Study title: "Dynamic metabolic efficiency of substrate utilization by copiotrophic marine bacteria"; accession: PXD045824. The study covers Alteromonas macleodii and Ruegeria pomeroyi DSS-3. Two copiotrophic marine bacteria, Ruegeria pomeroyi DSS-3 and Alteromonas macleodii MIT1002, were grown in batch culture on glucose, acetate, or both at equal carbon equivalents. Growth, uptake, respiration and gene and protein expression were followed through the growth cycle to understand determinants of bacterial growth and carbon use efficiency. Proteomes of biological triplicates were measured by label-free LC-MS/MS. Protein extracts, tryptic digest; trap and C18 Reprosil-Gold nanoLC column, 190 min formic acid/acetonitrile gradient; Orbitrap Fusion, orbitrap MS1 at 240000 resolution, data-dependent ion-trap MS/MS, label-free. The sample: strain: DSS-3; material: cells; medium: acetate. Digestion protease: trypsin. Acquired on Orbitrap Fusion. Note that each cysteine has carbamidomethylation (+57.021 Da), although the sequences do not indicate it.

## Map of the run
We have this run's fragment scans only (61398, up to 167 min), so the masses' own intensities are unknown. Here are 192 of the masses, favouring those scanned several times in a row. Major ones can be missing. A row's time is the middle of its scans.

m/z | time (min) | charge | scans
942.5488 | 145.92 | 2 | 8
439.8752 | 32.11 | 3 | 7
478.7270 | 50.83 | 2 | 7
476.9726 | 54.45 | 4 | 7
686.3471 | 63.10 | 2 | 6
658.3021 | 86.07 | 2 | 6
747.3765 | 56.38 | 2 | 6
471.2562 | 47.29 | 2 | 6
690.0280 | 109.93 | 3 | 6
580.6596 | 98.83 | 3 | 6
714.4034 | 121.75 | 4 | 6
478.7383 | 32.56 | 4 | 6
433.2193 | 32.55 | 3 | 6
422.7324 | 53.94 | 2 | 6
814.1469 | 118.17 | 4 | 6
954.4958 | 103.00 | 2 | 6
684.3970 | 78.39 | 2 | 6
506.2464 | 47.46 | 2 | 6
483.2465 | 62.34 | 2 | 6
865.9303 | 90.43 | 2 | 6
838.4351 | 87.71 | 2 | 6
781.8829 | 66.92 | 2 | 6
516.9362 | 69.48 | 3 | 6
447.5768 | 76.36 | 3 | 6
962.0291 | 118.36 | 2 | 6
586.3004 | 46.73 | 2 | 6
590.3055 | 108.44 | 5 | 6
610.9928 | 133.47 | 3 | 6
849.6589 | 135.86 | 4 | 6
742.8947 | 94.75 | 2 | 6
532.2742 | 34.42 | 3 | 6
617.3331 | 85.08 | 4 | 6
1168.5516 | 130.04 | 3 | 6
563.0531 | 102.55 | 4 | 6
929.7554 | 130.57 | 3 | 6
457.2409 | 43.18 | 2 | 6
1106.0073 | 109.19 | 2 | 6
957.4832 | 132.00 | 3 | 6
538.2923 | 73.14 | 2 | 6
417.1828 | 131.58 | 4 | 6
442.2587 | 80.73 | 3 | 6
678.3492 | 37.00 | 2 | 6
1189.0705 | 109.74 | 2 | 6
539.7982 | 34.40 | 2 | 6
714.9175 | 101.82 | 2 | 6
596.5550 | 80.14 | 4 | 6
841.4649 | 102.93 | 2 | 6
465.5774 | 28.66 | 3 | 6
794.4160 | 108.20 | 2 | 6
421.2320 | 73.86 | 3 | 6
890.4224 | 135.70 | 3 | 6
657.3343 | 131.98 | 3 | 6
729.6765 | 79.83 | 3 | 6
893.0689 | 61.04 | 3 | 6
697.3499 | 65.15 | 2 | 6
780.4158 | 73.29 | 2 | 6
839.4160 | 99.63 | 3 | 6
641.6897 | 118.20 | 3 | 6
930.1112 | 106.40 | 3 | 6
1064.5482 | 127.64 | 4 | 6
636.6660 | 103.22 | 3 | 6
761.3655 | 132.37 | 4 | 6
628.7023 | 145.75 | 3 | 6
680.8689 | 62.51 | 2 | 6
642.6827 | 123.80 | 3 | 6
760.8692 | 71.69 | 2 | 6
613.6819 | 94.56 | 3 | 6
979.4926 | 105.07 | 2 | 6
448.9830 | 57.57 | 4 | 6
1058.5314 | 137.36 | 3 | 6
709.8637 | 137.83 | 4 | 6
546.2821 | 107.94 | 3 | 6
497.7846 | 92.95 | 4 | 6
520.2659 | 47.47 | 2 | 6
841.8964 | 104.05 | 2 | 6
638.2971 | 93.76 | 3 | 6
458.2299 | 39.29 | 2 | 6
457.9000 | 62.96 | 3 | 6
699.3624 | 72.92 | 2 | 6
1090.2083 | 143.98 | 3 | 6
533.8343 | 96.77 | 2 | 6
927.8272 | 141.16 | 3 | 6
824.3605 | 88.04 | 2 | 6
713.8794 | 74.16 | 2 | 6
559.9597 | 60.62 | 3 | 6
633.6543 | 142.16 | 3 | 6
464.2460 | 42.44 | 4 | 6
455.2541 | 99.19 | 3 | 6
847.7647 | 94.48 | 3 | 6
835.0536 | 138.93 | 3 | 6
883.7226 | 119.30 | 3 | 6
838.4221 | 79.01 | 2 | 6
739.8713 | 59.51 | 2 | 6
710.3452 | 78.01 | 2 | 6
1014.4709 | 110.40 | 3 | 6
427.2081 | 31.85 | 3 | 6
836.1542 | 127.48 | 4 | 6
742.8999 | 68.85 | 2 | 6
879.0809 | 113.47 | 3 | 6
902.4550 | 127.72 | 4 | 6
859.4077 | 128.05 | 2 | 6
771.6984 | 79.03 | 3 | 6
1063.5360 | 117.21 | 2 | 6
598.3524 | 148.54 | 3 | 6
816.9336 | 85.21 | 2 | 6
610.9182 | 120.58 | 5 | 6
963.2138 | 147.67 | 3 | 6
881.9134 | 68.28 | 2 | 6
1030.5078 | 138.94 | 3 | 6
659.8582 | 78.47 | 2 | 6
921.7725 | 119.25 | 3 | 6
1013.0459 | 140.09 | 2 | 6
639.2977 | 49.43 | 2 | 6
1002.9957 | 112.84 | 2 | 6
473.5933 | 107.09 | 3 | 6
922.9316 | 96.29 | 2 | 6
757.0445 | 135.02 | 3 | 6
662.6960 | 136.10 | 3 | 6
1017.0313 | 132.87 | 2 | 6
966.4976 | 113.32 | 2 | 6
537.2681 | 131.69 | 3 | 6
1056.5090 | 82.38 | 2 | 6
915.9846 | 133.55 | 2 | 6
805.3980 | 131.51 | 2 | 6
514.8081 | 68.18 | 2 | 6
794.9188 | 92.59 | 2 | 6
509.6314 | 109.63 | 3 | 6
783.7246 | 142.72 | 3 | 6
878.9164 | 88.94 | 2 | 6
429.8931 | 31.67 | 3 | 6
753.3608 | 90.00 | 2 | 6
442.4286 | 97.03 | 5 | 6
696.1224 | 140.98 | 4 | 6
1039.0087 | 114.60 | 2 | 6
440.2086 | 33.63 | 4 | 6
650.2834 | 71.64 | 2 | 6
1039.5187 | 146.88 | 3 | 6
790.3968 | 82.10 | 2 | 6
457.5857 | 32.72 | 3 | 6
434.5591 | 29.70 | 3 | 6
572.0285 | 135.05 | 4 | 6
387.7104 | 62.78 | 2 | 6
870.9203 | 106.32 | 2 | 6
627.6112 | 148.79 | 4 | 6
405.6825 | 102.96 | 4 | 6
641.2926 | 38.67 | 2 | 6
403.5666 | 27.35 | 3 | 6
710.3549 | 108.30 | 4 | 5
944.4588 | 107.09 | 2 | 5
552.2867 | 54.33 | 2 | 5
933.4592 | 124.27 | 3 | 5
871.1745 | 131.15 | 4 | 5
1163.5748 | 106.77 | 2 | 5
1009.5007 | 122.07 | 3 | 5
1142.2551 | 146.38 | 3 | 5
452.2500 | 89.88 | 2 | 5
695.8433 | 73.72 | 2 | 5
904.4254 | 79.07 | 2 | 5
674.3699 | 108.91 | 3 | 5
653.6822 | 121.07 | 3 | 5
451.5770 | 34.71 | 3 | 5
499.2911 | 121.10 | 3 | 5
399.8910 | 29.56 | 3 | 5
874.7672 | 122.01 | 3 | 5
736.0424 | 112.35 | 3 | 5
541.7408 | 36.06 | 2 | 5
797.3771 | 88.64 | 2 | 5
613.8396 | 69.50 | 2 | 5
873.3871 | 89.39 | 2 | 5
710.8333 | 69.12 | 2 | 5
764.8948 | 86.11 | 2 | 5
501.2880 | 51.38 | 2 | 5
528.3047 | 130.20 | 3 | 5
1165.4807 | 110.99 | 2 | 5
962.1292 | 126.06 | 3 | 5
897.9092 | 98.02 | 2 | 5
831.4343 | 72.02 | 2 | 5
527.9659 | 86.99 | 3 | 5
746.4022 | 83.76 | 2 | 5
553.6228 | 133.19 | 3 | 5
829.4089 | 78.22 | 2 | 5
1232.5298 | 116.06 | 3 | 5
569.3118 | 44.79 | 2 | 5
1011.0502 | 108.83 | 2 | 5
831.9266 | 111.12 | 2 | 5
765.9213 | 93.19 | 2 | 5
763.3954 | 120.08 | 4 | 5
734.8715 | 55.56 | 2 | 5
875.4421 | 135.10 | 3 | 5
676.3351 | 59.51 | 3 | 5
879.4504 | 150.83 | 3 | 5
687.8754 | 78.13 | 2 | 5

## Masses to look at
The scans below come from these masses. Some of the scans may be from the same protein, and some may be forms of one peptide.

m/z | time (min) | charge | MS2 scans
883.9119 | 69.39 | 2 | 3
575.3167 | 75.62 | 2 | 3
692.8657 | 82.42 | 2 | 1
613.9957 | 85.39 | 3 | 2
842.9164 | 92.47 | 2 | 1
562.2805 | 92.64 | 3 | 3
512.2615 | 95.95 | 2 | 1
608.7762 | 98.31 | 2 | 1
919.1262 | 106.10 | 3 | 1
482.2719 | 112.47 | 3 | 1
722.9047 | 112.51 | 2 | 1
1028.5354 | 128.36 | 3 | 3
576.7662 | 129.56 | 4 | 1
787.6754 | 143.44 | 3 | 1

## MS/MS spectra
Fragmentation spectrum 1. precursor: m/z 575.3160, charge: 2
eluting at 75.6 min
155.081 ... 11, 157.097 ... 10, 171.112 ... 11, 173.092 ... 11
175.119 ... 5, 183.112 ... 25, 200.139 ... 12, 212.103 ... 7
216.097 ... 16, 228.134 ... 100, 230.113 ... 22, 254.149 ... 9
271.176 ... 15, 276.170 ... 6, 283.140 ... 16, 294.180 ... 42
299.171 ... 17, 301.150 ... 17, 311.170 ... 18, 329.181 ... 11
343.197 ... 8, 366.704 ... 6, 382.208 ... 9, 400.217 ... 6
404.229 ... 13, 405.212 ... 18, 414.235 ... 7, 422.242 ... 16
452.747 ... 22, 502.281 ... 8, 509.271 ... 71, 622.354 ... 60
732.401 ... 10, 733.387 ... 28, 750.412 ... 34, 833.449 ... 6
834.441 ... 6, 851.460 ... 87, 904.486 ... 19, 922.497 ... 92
Proposed peptides:
#1 AGVATQLSQFK - almost certain
From: HAD-superfamily subfamily IIA hydrolase, TIGR01459 (SPO3151, Q5LNQ2)
Marked peaks: 155.081 int(AT-H2O), 157.097 int(GV), 171.112 int(VA), 173.092 int(AT), 200.139 a3, 212.103 int(TQ-H2O), 216.097 int(SQ), 228.134 b3, 230.113 int(TQ), 271.176 a4, 276.170 y2-H2O, 283.140 int(ATQ-H2O), 294.180 y2, 299.171 b4, 301.150 int(ATQ), 311.170 int(QLS-H2O), 329.181 int(QLS), 343.197 int(TQL), 366.704 y6-H2O^2+, 382.208 b5-H2O, 400.217 b5, 404.229 y3-H2O, 405.212 y3-NH3, 414.235 int(ATQL), 422.242 y3, 452.747 y8-H2O^2+, 502.281 y9-H2O^2+, 509.271 y4, 622.354 y5, 732.401 y6-H2O, 733.387 y6-NH3, 750.412 y6, 833.449 y7-H2O, 834.441 y7-NH3, 851.460 y7, 904.486 y8-H2O, 922.497 y8

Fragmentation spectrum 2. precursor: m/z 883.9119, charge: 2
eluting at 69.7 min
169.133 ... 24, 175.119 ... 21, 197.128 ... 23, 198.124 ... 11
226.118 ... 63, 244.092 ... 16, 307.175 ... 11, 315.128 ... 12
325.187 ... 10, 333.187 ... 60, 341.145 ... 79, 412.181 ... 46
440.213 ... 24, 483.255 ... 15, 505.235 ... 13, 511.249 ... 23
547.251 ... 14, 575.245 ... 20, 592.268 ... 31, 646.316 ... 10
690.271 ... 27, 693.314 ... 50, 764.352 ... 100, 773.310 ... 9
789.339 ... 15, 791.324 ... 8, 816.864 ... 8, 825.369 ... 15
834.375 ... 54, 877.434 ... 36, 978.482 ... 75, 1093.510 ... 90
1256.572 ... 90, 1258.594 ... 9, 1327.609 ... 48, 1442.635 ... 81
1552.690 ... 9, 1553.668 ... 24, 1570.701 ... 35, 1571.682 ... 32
Proposed peptides:
#1 VPQDAYDTIATSGDSAR - almost certain
From: HAD-superfamily subfamily IIA hydrolase, TIGR01459 (SPO3151, Q5LNQ2)
Marked peaks: 169.133 a2, 175.119 y1, 197.128 b2, 198.124 int(PQ-CO), 226.118 int(PQ), 244.092 int(QD), 307.175 b3-H2O, 315.128 int(QDA), 325.187 b3, 333.187 y3, 341.145 int(PQD), 412.181 int(PQDA), 440.213 b4, 483.255 a5, 505.235 y5, 511.249 b5, 575.245 y6-NH3, 592.268 y6, 690.271 int(PQDAYD), 693.314 y7, 764.352 y8, 789.339 b7, 825.369 y16-H2O^2+, 834.375 y16^2+, 877.434 y9, 978.482 y10, 1093.510 y11, 1256.572 y12, 1327.609 y13, 1442.635 y14, 1552.690 y15-H2O, 1553.668 y15-NH3, 1570.701 y15

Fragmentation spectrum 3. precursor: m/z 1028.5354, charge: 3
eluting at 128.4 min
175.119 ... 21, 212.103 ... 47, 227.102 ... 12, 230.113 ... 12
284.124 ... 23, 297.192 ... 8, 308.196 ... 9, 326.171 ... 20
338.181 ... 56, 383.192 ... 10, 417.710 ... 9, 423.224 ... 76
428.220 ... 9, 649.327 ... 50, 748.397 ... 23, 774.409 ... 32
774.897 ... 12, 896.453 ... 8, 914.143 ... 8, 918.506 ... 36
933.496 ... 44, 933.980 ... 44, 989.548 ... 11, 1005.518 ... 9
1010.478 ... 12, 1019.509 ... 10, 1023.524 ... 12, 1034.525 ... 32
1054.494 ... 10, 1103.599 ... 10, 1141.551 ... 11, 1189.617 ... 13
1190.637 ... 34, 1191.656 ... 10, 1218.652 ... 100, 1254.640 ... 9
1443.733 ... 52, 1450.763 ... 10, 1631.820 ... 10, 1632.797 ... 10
Proposed peptides:
#1 SLPERPAPADIAPPLDPEDLAGLVPVDYR - highly likely
From: Acetyl-CoA carboxylase carboxyltransferase (SPO0578, Q5LVW7)
Marked peaks: 175.119 y1, 227.102 int(PE), 284.124 int(PAD), 308.196 int(PPL), 326.171 int(PLD), 338.181 y2, 423.224 int(PPLD), 649.327 y5, 748.397 y6, 918.506 y8, 933.496 y17^2+, 933.980 b18^2+, 989.548 y9, 1034.525 b10, 1218.652 b12, 1443.733 y13

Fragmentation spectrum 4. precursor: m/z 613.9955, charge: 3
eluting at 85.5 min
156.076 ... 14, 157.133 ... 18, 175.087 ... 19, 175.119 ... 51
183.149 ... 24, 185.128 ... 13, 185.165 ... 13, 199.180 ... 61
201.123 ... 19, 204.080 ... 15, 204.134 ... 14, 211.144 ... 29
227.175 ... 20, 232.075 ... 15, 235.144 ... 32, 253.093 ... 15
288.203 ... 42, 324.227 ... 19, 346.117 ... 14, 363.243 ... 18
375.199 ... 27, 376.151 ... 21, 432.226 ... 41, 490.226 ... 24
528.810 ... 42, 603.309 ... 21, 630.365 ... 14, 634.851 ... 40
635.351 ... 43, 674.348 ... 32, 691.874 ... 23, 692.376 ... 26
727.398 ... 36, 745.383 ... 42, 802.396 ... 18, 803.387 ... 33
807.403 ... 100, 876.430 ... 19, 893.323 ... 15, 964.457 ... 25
Proposed peptides:
#1 LLCANPDIVVDRGEIR - almost certain
From: HAD-superfamily subfamily IIA hydrolase, TIGR01459 (SPO3151, Q5LNQ2)
Marked peaks: 175.119 y1, 199.180 a2, 204.080 int(CA-CO), 227.175 b2, 232.075 int(CA), 288.203 y2, 346.117 int(CAN), 528.810 y9^2+, 630.365 y5, 634.851 y11^2+, 635.351 y11^2+ iso1, 691.874 y12^2+, 692.376 y12^2+ iso1, 727.398 y13^2+, 745.383 y6, 807.403 y14^2+
Another precursor seems to contribute: QAVTSAGMGCMAALDAER, charge 3, m/z 613.61; its peaks: 375.199 y3, 490.226 y4, 603.309 y5, 674.348 y6

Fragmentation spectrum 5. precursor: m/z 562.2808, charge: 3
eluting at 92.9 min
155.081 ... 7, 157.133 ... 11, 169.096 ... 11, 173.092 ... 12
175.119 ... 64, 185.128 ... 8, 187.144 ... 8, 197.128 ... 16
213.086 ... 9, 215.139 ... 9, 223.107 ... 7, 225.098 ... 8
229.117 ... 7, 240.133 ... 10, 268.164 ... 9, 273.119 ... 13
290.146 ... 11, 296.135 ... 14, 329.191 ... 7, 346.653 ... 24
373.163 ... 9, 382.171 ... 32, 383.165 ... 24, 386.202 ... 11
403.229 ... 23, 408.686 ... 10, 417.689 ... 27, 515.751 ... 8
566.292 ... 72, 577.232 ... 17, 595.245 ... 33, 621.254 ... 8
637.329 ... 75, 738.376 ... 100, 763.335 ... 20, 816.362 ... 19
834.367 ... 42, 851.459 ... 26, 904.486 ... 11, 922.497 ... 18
Proposed peptides:
#1 TGHSPDPAALTAYLDR - almost certain
From: HAD-superfamily subfamily IIA hydrolase, TIGR01459 (SPO3151, Q5LNQ2)
Marked peaks: 155.081 int(TA-H2O), 157.133 int(AL-CO), 169.096 int(PA), 173.092 int(TA), 175.119 y1, 185.128 int(AL), 187.144 int(LT-CO), 197.128 int(LT-H2O), 213.086 int(PD), 215.139 int(LT), 225.098 int(HS), 229.117 int(LD), 240.133 int(PAA), 273.119 y2-NH3, 290.146 y2, 296.135 b3, 346.653 b7^2+, 373.163 b8-H2O^2+, 382.171 b8^2+, 383.165 b4, 386.202 y3-NH3, 403.229 y3, 408.686 b9-H2O^2+, 417.689 b9^2+, 515.751 b11-H2O^2+, 566.292 y4, 577.232 b6-H2O, 595.245 b6, 637.329 y5, 738.376 y6, 763.335 b8, 816.362 b9-H2O, 834.367 b9, 851.459 y7, 904.486 y8-H2O, 922.497 y8

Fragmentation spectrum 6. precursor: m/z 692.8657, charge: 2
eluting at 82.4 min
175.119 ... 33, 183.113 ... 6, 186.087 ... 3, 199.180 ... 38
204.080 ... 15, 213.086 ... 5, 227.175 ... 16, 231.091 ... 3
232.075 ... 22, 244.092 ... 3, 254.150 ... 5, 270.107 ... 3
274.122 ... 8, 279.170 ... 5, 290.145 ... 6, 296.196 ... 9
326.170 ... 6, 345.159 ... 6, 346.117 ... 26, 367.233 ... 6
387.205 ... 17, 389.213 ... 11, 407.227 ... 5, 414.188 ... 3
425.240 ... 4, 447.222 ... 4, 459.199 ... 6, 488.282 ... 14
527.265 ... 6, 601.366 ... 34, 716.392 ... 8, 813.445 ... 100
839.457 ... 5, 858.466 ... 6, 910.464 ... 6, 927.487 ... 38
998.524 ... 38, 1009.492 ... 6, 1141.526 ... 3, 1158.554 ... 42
Relative to scan 4, this peptide measures about 455.25 Da lighter. Recurring here: scan 4's b2 and y1. Moved by the same mass, divided by the ion's charge: scan 4's y11^2+ to 407.227 (y7^2+ here).
Proposed peptides:
#1 LLCANPDIVVDR - almost certain
From: HAD-superfamily subfamily IIA hydrolase, TIGR01459 (SPO3151, Q5LNQ2)
Marked peaks: 175.119 y1, 186.087 int(AN), 199.180 a2, 204.080 int(CA-CO), 213.086 int(PD), 227.175 b2, 232.075 int(CA), 274.122 int(LC), 290.145 y2, 326.170 int(PDI), 345.159 int(LCA), 346.117 int(CAN), 387.205 b3, 389.213 y3, 407.227 y7^2+, 425.240 int(PDIV), 459.199 int(LCAN), 488.282 y4, 601.366 y5, 716.392 y6, 813.445 y7, 910.464 y8-NH3, 927.487 y8, 998.524 y9, 1141.526 y10-NH3, 1158.554 y10

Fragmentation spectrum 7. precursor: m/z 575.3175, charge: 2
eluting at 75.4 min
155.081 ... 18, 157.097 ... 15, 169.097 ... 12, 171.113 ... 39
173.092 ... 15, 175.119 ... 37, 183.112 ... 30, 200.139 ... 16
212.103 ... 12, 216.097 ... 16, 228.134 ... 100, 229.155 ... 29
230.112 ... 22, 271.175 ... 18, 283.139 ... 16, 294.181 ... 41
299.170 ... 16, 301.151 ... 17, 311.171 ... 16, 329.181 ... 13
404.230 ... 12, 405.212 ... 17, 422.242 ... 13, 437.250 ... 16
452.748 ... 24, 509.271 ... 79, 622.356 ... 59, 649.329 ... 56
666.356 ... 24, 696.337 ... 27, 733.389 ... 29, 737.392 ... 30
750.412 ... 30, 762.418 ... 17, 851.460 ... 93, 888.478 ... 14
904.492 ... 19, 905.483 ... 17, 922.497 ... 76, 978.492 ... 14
The same precursor as scan 1 and at about the same time. Recurring here: scan 1's b4, y2, y3, y4, y5, y6, y7 and y8.
Proposed peptides:
#1 AGVATQLSQFK - almost certain
From: HAD-superfamily subfamily IIA hydrolase, TIGR01459 (SPO3151, Q5LNQ2)
Marked peaks: 155.081 int(AT-H2O), 157.097 int(GV), 171.113 int(VA), 173.092 int(AT), 200.139 a3, 212.103 int(TQ-H2O), 216.097 int(SQ), 228.134 b3, 230.112 int(TQ), 271.175 a4, 283.139 int(ATQ-H2O), 294.181 y2, 299.170 b4, 301.151 int(ATQ), 311.171 int(QLS-H2O), 329.181 int(QLS), 404.230 y3-H2O, 405.212 y3-NH3, 422.242 y3, 452.748 y8-H2O^2+, 509.271 y4, 622.356 y5, 733.389 y6-NH3, 750.412 y6, 851.460 y7, 904.492 y8-H2O, 922.497 y8

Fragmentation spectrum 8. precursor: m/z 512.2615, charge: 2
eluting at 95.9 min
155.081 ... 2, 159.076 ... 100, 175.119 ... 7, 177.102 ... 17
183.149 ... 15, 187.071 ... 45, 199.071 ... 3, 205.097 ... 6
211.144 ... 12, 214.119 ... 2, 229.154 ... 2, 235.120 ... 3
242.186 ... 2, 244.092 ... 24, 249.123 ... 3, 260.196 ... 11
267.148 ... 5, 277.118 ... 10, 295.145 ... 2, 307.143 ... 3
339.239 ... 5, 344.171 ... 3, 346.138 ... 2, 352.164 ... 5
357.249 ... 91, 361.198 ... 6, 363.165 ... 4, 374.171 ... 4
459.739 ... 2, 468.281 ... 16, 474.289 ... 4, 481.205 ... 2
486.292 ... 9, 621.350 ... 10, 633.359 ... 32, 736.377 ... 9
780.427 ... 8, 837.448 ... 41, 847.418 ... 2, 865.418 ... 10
Proposed peptides:
#1 DAGFFEPLK - almost certain
From: HAD-superfamily subfamily IIA hydrolase, TIGR01459 (SPO3151, Q5LNQ2)
Marked peaks: 159.076 a2, 177.102 int(GF-CO), 183.149 int(PL-CO), 187.071 b2, 205.097 int(GF), 211.144 int(PL), 242.186 y2-H2O, 244.092 b3, 249.123 int(FE-CO), 260.196 y2, 267.148 int(FF-CO), 277.118 int(FE), 295.145 int(FF), 339.239 y3-H2O, 352.164 int(GFF), 357.249 y3, 374.171 int(FEP), 468.281 y4-H2O, 481.205 int(GFFE), 486.292 y4, 633.359 y5, 780.427 y6, 837.448 y7

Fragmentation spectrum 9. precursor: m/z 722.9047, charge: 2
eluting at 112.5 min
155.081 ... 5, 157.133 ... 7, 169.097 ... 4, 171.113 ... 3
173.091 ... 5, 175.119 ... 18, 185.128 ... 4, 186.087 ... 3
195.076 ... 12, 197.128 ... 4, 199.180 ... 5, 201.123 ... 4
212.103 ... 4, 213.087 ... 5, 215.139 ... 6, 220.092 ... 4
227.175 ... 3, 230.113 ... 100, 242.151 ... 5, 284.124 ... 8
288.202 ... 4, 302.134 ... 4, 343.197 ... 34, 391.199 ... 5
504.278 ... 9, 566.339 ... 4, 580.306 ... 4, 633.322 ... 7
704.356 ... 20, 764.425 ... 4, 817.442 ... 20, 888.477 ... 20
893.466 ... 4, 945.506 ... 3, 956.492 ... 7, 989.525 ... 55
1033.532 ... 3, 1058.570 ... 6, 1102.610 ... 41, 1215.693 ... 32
Proposed peptides:
#1 TQIITALAEISER - almost certain
From: HAD-superfamily subfamily IIA hydrolase, TIGR01459 (SPO3151, Q5LNQ2)
Marked peaks: 155.081 int(TA-H2O), 157.133 int(AL-CO), 173.091 int(TA), 175.119 y1, 185.128 int(AL), 197.128 int(IT-H2O), 199.180 int(II-CO), 201.123 int(IS), 212.103 b2-H2O, 213.087 b2-NH3, 215.139 int(IT), 227.175 int(II), 230.113 b2, 242.151 int(QI), 343.197 b3, 504.278 y4, 633.322 y5, 704.356 y6, 817.442 y7, 888.477 y8, 989.525 y9, 1102.610 y10, 1215.693 y11

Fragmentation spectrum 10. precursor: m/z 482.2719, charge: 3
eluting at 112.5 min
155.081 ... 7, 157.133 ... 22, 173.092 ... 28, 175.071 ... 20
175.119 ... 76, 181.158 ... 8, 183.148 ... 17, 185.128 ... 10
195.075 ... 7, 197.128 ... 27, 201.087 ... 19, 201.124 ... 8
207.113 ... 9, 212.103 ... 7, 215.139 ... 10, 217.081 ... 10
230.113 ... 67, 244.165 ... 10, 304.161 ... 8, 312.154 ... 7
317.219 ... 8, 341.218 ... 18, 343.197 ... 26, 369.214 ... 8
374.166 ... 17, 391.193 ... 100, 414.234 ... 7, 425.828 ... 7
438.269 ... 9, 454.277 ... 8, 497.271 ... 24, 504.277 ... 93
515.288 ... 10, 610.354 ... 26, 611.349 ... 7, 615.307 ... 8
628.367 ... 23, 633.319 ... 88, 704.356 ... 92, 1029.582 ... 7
Same neutral mass as scan 9, at another charge and at about the same time. Recurring here: scan 9's b2, b3, y1, y4, y5 and y6.
Proposed peptides:
#1 TQIITALAEISER - almost certain
From: HAD-superfamily subfamily IIA hydrolase, TIGR01459 (SPO3151, Q5LNQ2)
Marked peaks: 155.081 int(TA-H2O), 157.133 int(AL-CO), 173.092 int(TA), 175.119 y1, 185.128 int(AL), 197.128 int(IT-H2O), 201.087 int(AE), 201.124 int(IS), 212.103 b2-H2O, 215.139 int(IT), 217.081 int(SE), 230.113 b2, 304.161 y2, 343.197 b3, 374.166 y3-NH3, 391.193 y3, 438.269 b4-H2O, 504.277 y4, 610.354 b6-H2O, 615.307 y5-H2O, 628.367 b6, 633.319 y5, 704.356 y6

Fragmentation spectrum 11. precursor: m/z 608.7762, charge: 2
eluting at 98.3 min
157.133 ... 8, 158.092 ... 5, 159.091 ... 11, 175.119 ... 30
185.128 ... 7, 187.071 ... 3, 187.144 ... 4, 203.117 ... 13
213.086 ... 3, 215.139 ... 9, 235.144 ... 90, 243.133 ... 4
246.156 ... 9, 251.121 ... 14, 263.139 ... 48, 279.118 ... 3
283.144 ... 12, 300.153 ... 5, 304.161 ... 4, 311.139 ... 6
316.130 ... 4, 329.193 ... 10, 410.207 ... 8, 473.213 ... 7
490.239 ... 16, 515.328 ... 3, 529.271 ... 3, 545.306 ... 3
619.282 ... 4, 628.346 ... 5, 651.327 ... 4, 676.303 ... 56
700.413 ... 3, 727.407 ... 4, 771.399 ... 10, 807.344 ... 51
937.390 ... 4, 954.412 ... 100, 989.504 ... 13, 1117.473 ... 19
Proposed peptides:
#1 VYFMGEWER - almost certain
From: HAD-superfamily subfamily IIA hydrolase, TIGR01459 (SPO3151, Q5LNQ2)
Marked peaks: 158.092 y1-NH3, 159.091 immonium W, 175.119 y1, 187.071 int(GE), 235.144 a2, 251.121 int(FM-CO), 263.139 b2, 279.118 int(FM), 283.144 int(YF-CO), 304.161 y2, 311.139 int(YF), 316.130 int(EW), 410.207 b3, 473.213 y3-NH3, 490.239 y3, 619.282 y4, 676.303 y5, 807.344 y6, 937.390 y7-NH3, 954.412 y7, 1117.473 y8

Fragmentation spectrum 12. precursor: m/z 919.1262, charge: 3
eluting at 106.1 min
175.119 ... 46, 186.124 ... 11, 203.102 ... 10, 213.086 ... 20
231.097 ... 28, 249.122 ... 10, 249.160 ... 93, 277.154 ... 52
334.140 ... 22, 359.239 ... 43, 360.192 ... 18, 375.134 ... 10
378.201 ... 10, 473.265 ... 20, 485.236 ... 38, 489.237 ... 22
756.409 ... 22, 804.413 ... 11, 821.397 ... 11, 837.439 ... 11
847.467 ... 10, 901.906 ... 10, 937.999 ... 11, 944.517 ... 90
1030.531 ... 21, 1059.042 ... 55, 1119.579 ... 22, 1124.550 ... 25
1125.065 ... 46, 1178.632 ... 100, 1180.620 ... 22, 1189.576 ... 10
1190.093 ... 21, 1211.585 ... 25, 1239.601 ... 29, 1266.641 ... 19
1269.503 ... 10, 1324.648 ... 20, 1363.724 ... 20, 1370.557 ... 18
Proposed peptides:
#1 LYTEMGGESLYFGKPHPPIYDLAR isolated at M+1 - almost certain
From: HAD-superfamily subfamily IIA hydrolase, TIGR01459 (SPO3151, Q5LNQ2)
Marked peaks: 175.119 y1, 186.124 int(GK), 203.102 int(TE-CO), 213.086 int(TE-H2O), 231.097 int(TE), 249.160 a2, 277.154 b2, 359.239 y3, 360.192 b3-H2O, 375.134 int(EMGG), 378.201 b3, 489.237 b4-H2O, 837.439 y14^2+, 847.467 y7, 944.517 y8, 1030.531 y18^2+, 1059.042 y19^2+, 1124.550 y20^2+, 1178.632 y10, 1239.601 y22^2+

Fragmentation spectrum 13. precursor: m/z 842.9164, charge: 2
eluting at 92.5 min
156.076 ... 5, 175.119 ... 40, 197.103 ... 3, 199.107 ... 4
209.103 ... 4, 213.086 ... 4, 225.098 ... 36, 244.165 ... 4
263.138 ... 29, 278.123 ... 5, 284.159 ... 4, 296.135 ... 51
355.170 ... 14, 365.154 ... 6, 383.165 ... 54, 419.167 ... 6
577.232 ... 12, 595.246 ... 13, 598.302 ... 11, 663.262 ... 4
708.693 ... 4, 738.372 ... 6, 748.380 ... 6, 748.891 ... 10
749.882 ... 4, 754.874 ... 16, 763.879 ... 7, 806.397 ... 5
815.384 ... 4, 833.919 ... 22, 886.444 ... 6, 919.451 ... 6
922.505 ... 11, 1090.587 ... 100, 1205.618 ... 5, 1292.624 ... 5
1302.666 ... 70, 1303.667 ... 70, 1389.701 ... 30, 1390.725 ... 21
Same neutral mass as scan 5, in a different charge state and at about the same time. Recurring here: that scan's b3, b4, b6, y1, y6 and y8.
Proposed peptides:
#1 TGHSPDPAALTAYLDR - almost certain
From: HAD-superfamily subfamily IIA hydrolase, TIGR01459 (SPO3151, Q5LNQ2)
Marked peaks: 175.119 y1, 197.103 int(HS-CO), 213.086 int(PD), 225.098 int(HS), 278.123 b3-H2O, 296.135 b3, 355.170 a4, 365.154 b4-H2O, 383.165 b4, 577.232 b6-H2O, 595.246 b6, 738.372 y6, 754.874 y14-H2O^2+, 763.879 y14^2+, 833.919 prec-H2O^2+, 922.505 y8, 1090.587 y10, 1205.618 y11, 1302.666 y12, 1303.667 y12 iso1, 1389.701 y13

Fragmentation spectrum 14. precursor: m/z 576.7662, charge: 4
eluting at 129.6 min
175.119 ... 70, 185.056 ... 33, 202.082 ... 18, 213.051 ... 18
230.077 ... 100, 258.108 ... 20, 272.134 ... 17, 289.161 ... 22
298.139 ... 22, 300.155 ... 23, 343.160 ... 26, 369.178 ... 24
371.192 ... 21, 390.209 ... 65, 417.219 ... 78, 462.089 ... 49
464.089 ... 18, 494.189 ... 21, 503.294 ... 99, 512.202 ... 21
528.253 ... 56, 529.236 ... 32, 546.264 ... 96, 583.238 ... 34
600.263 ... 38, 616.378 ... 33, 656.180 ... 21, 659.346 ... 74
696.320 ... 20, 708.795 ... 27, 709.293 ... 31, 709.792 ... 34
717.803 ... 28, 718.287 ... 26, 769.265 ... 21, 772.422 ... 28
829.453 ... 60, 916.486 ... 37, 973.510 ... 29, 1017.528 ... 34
Proposed peptides: none found

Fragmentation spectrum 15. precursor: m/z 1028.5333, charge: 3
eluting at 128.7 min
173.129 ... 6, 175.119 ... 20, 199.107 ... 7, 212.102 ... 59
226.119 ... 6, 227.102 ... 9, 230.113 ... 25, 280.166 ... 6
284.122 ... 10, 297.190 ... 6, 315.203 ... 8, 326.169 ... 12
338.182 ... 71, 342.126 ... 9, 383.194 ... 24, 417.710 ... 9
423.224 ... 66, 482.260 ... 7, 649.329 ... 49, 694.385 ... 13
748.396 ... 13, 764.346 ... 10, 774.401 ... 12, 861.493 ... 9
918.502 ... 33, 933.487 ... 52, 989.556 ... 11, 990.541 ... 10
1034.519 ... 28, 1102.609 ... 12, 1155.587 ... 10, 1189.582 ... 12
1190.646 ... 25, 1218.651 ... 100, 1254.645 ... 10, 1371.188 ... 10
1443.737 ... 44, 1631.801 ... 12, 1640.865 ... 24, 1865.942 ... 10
Same precursor as scan 3 and at about the same time. The peaks in common include that scan's y1, y2, y5, y6, y8, y9, y13 and y17^2+.
Proposed peptides:
#1 SLPERPAPADIAPPLDPEDLAGLVPVDYR - highly likely
From: Acetyl-CoA carboxylase carboxyltransferase (SPO0578, Q5LVW7)
Marked peaks: 173.129 a2, 175.119 y1, 199.107 int(PE-CO), 227.102 int(PE), 280.166 b3-H2O, 284.122 int(PAD), 326.169 int(PLD), 338.182 y2, 342.126 int(DPE), 423.224 int(PPLD), 649.329 y5, 748.396 y6, 861.493 y7, 918.502 y8, 933.487 y17^2+, 989.556 y9, 1034.519 b10, 1102.609 y10, 1190.646 a12, 1218.651 b12, 1443.737 y13, 1640.865 b16, 1865.942 y17

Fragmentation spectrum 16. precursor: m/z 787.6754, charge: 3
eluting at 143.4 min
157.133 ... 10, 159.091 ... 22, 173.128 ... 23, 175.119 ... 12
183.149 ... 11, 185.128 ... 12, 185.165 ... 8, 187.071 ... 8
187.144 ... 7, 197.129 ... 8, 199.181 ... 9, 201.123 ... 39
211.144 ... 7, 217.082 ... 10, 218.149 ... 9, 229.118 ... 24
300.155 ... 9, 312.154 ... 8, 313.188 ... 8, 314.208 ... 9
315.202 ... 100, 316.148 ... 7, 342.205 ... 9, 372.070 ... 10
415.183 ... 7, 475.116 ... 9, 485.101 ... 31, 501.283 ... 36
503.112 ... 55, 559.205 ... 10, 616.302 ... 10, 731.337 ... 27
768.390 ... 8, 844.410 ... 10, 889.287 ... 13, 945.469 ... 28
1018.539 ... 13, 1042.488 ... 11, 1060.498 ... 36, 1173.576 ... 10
Proposed peptides: not identified

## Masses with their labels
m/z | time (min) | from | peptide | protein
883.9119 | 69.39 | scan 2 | VPQDAYDTIATSGDSAR | HAD-superfamily subfamily IIA hydrolase, TIGR01459 (Q5LNQ2)
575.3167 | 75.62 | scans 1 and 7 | AGVATQLSQFK | HAD-superfamily subfamily IIA hydrolase, TIGR01459 (Q5LNQ2)
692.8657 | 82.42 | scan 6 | LLCANPDIVVDR | HAD-superfamily subfamily IIA hydrolase, TIGR01459 (Q5LNQ2)
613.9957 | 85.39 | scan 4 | LLCANPDIVVDRGEIR | HAD-superfamily subfamily IIA hydrolase, TIGR01459 (Q5LNQ2)
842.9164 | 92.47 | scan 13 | TGHSPDPAALTAYLDR | HAD-superfamily subfamily IIA hydrolase, TIGR01459 (Q5LNQ2)
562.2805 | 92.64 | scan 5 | TGHSPDPAALTAYLDR | HAD-superfamily subfamily IIA hydrolase, TIGR01459 (Q5LNQ2)
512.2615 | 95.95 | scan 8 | DAGFFEPLK | HAD-superfamily subfamily IIA hydrolase, TIGR01459 (Q5LNQ2)
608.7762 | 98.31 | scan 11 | VYFMGEWER | HAD-superfamily subfamily IIA hydrolase, TIGR01459 (Q5LNQ2)
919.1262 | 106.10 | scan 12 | LYTEMGGESLYFGKPHPPIYDLAR isolated at M+1 | HAD-superfamily subfamily IIA hydrolase, TIGR01459 (Q5LNQ2)
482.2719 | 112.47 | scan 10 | TQIITALAEISER | HAD-superfamily subfamily IIA hydrolase, TIGR01459 (Q5LNQ2)
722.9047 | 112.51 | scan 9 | TQIITALAEISER | HAD-superfamily subfamily IIA hydrolase, TIGR01459 (Q5LNQ2)
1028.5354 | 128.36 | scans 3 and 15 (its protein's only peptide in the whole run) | SLPERPAPADIAPPLDPEDLAGLVPVDYR | Acetyl-CoA carboxylase carboxyltransferase (Q5LVW7) (rests on one peptide)
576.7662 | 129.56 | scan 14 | unlabelled | -
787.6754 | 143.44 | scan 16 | unlabelled | -

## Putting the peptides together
- Scans 1, 2, 4, 5, 6, 7, 8, 9, 10, 11, 12 and 13: 9 peptides of HAD-superfamily subfamily IIA hydrolase, TIGR01459 (SPO3151, Q5LNQ2). These scans cover residues 2-14, 61-88, 100-117, 165-180, 190-213 and 263-278 of its 291 residues.